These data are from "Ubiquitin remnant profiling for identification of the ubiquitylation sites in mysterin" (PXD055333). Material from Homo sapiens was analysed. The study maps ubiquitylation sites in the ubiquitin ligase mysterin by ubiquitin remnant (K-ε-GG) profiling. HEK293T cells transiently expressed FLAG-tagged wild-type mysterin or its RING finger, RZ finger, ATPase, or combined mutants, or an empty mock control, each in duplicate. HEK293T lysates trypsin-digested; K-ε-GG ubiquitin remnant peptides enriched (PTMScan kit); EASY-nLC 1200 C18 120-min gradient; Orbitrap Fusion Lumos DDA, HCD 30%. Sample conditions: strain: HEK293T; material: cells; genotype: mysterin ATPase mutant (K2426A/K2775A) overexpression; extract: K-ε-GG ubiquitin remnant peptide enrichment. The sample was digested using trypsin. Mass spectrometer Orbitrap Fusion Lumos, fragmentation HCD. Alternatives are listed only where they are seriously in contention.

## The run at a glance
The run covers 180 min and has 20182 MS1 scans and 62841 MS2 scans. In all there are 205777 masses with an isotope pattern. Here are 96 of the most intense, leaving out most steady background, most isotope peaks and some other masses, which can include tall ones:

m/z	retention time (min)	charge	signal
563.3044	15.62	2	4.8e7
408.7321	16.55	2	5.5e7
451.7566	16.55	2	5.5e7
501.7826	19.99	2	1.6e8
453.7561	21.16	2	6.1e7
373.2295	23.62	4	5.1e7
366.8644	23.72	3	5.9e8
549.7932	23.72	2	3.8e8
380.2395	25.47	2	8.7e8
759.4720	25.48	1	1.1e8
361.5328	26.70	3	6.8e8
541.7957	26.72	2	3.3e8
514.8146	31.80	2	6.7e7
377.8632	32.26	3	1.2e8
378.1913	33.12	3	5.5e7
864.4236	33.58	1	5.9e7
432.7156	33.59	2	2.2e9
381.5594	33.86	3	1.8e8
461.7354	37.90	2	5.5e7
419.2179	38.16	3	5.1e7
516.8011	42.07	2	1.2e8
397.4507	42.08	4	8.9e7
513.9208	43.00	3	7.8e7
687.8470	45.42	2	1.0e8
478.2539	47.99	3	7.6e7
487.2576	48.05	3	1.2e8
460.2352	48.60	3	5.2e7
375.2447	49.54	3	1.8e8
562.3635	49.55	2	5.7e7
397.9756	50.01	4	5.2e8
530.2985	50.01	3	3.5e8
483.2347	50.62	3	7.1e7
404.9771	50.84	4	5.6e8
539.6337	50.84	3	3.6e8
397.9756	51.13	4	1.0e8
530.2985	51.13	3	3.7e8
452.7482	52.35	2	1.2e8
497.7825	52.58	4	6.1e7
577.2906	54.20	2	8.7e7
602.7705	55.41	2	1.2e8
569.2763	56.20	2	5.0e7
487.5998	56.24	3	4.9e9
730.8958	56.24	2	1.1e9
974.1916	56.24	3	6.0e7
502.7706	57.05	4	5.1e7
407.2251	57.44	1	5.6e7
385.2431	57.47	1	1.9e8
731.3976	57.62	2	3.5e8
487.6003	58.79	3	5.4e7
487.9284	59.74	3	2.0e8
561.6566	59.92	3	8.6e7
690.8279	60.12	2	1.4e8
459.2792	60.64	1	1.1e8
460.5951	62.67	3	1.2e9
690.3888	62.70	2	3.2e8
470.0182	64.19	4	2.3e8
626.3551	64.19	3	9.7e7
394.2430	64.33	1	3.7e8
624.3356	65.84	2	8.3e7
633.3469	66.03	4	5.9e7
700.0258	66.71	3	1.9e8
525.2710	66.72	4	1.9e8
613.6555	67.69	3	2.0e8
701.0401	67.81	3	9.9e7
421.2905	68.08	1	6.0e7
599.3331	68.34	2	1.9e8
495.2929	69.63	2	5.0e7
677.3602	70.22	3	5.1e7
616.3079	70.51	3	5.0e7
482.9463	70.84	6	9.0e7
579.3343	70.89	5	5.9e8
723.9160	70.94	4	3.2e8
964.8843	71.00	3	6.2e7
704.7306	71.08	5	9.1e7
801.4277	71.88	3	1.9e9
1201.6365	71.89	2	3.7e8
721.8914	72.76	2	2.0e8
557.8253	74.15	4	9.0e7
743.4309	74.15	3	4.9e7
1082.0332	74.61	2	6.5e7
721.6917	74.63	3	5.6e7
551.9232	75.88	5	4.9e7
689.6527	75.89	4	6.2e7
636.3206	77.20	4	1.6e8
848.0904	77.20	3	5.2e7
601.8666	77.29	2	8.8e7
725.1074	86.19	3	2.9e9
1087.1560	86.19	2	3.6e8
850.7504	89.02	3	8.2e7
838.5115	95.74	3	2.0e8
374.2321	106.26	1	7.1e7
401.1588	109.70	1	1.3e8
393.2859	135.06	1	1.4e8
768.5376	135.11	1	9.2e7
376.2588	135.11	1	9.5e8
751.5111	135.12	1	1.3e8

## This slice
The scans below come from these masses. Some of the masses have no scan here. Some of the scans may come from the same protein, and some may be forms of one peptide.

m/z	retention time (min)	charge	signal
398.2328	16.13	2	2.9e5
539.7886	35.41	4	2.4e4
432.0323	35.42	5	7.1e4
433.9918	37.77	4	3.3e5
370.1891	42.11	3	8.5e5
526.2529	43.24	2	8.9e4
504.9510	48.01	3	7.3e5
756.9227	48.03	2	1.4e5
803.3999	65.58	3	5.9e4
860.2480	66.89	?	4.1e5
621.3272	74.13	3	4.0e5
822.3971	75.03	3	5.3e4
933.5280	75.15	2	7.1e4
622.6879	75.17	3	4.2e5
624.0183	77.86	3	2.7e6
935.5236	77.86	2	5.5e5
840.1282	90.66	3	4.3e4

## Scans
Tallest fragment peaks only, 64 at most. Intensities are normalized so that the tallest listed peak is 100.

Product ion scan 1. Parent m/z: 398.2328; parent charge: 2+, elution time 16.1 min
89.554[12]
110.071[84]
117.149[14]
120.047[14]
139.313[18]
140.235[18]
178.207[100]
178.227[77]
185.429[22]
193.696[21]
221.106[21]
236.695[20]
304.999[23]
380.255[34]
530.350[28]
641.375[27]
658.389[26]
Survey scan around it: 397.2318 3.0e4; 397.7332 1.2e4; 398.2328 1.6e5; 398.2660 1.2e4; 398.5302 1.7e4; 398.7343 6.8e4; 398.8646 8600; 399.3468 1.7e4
Peak assignments:
y6	658.389
y6-NH3	641.375
immonium H	110.071
Sequence: HAIGNRK
Chance of being right: 40%
Other possibilities: something unlisted (60%)
From: Tigger transposable element-derived protein 7 (TIGD7, Q6NT04), if the peptide is right

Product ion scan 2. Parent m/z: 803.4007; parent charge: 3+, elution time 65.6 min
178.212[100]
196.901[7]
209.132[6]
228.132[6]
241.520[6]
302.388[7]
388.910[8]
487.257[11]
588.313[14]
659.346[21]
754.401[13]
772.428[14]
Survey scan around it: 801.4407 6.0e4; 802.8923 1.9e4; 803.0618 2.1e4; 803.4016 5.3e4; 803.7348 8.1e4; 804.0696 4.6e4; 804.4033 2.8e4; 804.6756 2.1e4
Peak assignments:
y5	487.257
y6	588.313
y7	659.346
y8	772.428
b2	228.132
Sequence: LNDGSQITYEK(gg)C(cam)LIATGGTPR
Chance of being right: 90%
Other possibilities: none in contention
From: Apoptosis-inducing factor 1, mitochondrial (AIFM1, O95831)

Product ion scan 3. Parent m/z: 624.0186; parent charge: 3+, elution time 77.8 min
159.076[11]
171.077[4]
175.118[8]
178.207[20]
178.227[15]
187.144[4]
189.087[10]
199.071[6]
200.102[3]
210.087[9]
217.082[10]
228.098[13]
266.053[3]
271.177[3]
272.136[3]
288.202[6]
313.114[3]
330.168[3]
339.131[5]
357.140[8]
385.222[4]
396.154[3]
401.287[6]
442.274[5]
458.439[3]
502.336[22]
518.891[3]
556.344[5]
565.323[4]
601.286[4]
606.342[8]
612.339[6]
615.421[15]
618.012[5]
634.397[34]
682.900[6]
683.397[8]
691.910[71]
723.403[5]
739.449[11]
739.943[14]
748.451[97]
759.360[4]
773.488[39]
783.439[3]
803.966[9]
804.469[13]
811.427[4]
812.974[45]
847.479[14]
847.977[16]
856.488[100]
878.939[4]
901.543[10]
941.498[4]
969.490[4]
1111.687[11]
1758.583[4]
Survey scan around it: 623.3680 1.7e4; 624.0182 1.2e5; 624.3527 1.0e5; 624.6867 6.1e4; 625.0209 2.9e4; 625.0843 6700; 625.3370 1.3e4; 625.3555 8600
Peak assignments:
y1	175.118
y2	288.202
y3	401.287
y4	502.336
y5	615.421
y7	773.488
y8	901.543
y10	1111.687
y10++	556.344
y11++	634.397
y12++	691.910
y13++	748.451
y14++	812.974
y15++	856.488
b2	159.076
b7	759.360
b9	969.490
y2-NH3	271.177
y8-H2O++	442.274
y12-H2O++	682.900
y12-NH3++	683.397
y13-H2O++	739.449
y13-NH3++	739.943
y14-H2O++	803.966
y14-NH3++	804.469
y15-H2O++	847.479
y15-NH3++	847.977
b3-H2O	228.098
b4-H2O	357.140
a9	941.498
precursor-H2O+++	618.012
internal TS-H2O	171.077
internal TS	189.087
internal SE-H2O	199.071
internal SE	217.082
internal DR	272.136
internal SEL	330.168
internal LDR	385.222
Sequence: GTSELDRPLQGTLTLLR
Chance of being right: 99%
Other possibilities: none in contention
From: Ubiquitin carboxyl-terminal hydrolase 43 (USP43, Q70EL4)

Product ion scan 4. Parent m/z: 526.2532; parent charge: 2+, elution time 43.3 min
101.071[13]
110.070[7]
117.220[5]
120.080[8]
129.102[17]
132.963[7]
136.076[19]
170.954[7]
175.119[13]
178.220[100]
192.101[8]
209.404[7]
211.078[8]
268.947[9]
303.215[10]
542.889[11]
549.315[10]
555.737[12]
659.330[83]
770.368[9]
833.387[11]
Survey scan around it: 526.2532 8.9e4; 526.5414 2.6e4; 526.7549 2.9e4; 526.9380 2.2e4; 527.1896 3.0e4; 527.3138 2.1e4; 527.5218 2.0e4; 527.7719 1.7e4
Peak assignments: nothing assigned
Sequence: no confident match

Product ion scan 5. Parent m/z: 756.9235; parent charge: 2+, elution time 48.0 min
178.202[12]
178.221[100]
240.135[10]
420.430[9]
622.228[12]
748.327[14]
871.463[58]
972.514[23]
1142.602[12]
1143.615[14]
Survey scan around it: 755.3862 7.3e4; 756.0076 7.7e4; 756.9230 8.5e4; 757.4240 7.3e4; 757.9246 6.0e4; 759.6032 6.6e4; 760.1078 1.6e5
Peak assignments:
y6	871.463
y7	972.514
y9	1142.602
b3-H2O	240.135
y9 iso1	1143.615
Sequence: ISGLGLTPEQK(gg)QK
Chance of being right: 85%
Other possibilities: ISGLGLTPEQKQK(gg) (5%)
The peaks do not settle the modification site.
From: Apoptosis-inducing factor 1, mitochondrial (AIFM1, O95831)

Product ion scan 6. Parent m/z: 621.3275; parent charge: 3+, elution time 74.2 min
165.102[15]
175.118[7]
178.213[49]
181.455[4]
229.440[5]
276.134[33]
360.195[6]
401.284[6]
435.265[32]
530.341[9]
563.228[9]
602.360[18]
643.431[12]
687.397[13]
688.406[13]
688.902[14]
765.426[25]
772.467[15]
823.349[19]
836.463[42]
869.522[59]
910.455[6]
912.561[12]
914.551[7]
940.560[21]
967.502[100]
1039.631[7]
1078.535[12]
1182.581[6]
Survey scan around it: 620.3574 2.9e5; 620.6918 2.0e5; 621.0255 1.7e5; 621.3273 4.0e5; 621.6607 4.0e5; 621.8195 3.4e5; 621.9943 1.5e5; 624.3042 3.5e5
Peak assignments:
y1	175.118
y3	530.341
y4	643.431
y5	772.467
y6	869.522
y6++	435.265
y7	940.560
y8	1039.631
b5	563.228
b7	823.349
internal PYV	360.195
Sequence: MC(cam)GTLPYVAPELLK(gg)R
Chance of being right: 99%
Other possibilities: none in contention
From: Serine/threonine-protein kinase Chk1 (CHEK1, O14757)

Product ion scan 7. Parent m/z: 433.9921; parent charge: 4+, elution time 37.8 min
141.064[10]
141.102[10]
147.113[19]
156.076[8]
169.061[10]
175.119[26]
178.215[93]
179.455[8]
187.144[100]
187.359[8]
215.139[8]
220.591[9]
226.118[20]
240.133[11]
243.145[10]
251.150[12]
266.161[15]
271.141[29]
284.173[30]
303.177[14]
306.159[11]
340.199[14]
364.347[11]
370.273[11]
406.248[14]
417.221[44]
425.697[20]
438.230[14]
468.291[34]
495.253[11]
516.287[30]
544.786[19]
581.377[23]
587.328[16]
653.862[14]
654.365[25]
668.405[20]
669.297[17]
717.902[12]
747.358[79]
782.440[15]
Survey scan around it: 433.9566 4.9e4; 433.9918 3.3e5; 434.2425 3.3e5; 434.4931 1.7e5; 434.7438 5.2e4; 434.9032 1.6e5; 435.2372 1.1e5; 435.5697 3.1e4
Peak assignments:
y1	147.113
y2	284.173
y4	468.291
y5	581.377
y6	668.405
y7	782.440
y11++	653.862
y12++	717.902
y2-H2O	266.161
a3	271.141
internal NKP	340.199
Sequence: (ac)-AANKPK(gg)GQNSLALHK
Chance of being right: 80%
Other possibilities: (ac)-AANK(gg)PKGQNSLALHK (15%)
The peaks do not settle the modification site.
From: Ras-related protein Ral-A (RALA, P11233)

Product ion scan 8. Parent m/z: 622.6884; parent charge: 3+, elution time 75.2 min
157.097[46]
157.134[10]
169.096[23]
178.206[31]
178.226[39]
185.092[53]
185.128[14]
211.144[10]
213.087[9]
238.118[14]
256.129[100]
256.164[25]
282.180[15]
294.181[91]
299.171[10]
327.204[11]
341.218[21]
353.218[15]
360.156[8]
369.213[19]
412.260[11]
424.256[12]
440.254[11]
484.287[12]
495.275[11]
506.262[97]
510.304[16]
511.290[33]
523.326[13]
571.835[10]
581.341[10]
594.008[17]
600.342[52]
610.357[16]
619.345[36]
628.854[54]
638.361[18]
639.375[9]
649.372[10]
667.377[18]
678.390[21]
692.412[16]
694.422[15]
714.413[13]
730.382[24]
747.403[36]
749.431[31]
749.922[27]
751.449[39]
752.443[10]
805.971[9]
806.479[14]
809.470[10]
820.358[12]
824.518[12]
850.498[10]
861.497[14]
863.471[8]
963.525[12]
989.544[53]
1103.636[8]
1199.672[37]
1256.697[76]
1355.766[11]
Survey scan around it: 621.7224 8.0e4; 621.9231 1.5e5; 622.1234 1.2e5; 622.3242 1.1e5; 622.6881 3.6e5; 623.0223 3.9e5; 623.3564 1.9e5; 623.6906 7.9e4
Peak assignments:
y2	294.181
y4	506.262
y5	619.345
y6	747.403
y7	989.544
y7++	495.275
y9	1199.672
y9++	600.342
y10	1256.697
y10++	628.854
y11	1355.766
y11++	678.390
y13++	749.431
y14++	805.971
b2	185.092
b3	256.129
b4	369.213
b5	440.254
b6	511.290
b7	610.357
b8	667.377
y6-NH3	730.382
b3-H2O	238.118
b8-H2O	649.372
a2	157.097
a4	341.218
internal AI-CO	157.134
internal PA	169.096
internal AI	185.128
internal PI	211.144
internal PD	213.087
internal AIA	256.164
internal PAI	282.180
internal AAVG	299.171
internal AIAA	327.204
internal PAIA	353.218
internal PDF	360.156
internal PAIAA	424.256
internal IK(gg)Q	484.287
internal GPIK(gg)	510.304
internal PAIAAV	523.326
internal PIK(gg)Q	581.341
internal PIK(gg)QL	694.422
y14++ iso1	806.479
Sequence: SPAIAAVGPIK(gg)QLPDFK
Chance of being right: 99%
Other possibilities: none in contention
From: Mitochondrial-processing peptidase subunit beta (PMPCB, O75439)

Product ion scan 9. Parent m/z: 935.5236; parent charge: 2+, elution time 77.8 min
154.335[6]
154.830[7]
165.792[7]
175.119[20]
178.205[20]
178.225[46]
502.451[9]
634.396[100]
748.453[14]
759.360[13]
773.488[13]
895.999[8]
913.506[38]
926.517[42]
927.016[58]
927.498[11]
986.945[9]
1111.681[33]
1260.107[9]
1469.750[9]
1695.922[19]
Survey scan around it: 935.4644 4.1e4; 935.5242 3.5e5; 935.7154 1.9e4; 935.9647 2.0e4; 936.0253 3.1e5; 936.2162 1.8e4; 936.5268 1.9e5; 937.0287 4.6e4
Same neutral mass as scan 3, in a different charge state and at about the same time. Shared peaks include scan 3's b7, y1, y7, y10, y11++ and y13++.
Peak assignments:
y1	175.119
y7	773.488
y10	1111.681
y11++	634.396
y13++	748.453
b7	759.360
b14	1469.750
b16	1695.922
precursor-H2O++	926.517
precursor-NH3++	927.016
Sequence: GTSELDRPLQGTLTLLR
Chance of being right: 90%
Other possibilities: none in contention
From: Ubiquitin carboxyl-terminal hydrolase 43 (USP43, Q70EL4)

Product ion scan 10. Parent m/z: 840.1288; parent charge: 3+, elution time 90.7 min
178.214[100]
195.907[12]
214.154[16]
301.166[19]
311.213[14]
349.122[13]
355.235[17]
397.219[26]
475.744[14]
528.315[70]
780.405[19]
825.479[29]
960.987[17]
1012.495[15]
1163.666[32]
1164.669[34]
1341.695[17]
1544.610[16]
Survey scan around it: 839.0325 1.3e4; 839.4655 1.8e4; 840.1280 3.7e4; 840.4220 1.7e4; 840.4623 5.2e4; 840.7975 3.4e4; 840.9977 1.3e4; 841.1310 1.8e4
Peak assignments:
y4	528.315
y7	825.479
y11	1163.666
b3	355.235
a2	214.154
internal PGK(gg)	397.219
y11 iso1	1164.669
Sequence: QILLGPNTGLSGGM(ox)PGALPSLPGK(gg)I
Chance of being right: 60%
Other possibilities: something unlisted (40%)
From: Mitochondrial import receptor subunit TOM22 homolog (TOMM22, Q9NS69), if the peptide is right

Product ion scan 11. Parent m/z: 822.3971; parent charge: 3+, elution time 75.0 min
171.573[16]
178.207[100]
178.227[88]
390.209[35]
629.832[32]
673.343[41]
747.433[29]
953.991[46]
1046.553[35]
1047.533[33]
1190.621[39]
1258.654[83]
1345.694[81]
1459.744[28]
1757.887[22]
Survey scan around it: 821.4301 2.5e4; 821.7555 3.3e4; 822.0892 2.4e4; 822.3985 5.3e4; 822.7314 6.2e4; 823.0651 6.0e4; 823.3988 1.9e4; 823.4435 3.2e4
Peak assignments:
y4	390.209
y11	1258.654
y11++	629.832
y12	1345.694
y12++	673.343
Sequence: GDNSSVSSLC(cam)ISPDGK(gg)MLLSAGR
Chance of being right: 60%
Other possibilities: something unlisted (40%)
From: WD repeat-containing protein 43 (WDR43, Q15061), if the peptide is right

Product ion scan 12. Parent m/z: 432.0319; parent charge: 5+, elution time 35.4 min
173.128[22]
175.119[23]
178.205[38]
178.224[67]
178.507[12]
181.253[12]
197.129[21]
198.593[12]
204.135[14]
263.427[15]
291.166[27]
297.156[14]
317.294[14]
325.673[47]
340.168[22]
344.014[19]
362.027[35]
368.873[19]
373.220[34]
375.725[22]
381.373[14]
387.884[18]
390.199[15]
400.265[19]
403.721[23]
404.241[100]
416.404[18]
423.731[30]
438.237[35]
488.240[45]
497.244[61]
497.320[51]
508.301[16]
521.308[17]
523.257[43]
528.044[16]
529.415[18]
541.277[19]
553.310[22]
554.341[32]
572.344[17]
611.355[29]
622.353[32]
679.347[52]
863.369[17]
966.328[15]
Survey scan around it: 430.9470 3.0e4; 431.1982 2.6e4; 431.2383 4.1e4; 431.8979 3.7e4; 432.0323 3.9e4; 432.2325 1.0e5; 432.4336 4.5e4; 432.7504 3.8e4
Peak assignments:
y1	175.119
y3	400.265
y4	497.320
b5	541.277
b7++	390.199
b9++	497.244
b5-H2O	523.257
b9-H2O++	488.240
Sequence: AERPSHTVDISSHK(gg)PPKR
Chance of being right: 90%
Other possibilities: none in contention
From: Ras-related protein Rab-20 (RAB20, Q9NX57)

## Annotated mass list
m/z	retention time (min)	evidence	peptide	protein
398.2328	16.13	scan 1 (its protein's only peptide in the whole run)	HAIGNRK (only a guess)	TIGD7, if the peptide is right (rests on one peptide)
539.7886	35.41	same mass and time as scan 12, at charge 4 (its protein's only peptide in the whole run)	AERPSHTVDISSHK(gg)PPKR	RAB20 (rests on one peptide)
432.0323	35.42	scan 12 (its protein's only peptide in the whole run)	AERPSHTVDISSHK(gg)PPKR	RAB20 (rests on one peptide)
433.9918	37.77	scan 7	(ac)-AANKPK(gg)GQNSLALHK (site uncertain)	RALA
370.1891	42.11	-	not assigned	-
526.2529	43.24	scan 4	not assigned	-
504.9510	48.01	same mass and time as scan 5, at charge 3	ISGLGLTPEQK(gg)QK (site uncertain)	AIFM1
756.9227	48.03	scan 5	ISGLGLTPEQK(gg)QK (site uncertain)	AIFM1
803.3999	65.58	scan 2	LNDGSQITYEK(gg)C(cam)LIATGGTPR	AIFM1
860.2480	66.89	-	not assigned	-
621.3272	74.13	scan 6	MC(cam)GTLPYVAPELLK(gg)R	CHEK1
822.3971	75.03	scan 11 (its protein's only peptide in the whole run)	GDNSSVSSLC(cam)ISPDGK(gg)MLLSAGR (uncertain)	WDR43, if the peptide is right (rests on one peptide)
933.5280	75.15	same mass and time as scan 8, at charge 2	SPAIAAVGPIK(gg)QLPDFK	PMPCB
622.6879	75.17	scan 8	SPAIAAVGPIK(gg)QLPDFK	PMPCB
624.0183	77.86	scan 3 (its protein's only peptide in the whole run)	GTSELDRPLQGTLTLLR	USP43 (rests on one peptide)
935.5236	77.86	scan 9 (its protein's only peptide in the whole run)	GTSELDRPLQGTLTLLR	USP43 (rests on one peptide)
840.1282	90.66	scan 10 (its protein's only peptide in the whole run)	QILLGPNTGLSGGM(ox)PGALPSLPGK(gg)I (uncertain)	TOMM22, if the peptide is right (rests on one peptide)

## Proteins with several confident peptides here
- Scans 2 and 5: 2 peptides of Apoptosis-inducing factor 1, mitochondrial (AIFM1, O95831). These scans cover residues 99-111 and 245-265 of its 613 residues.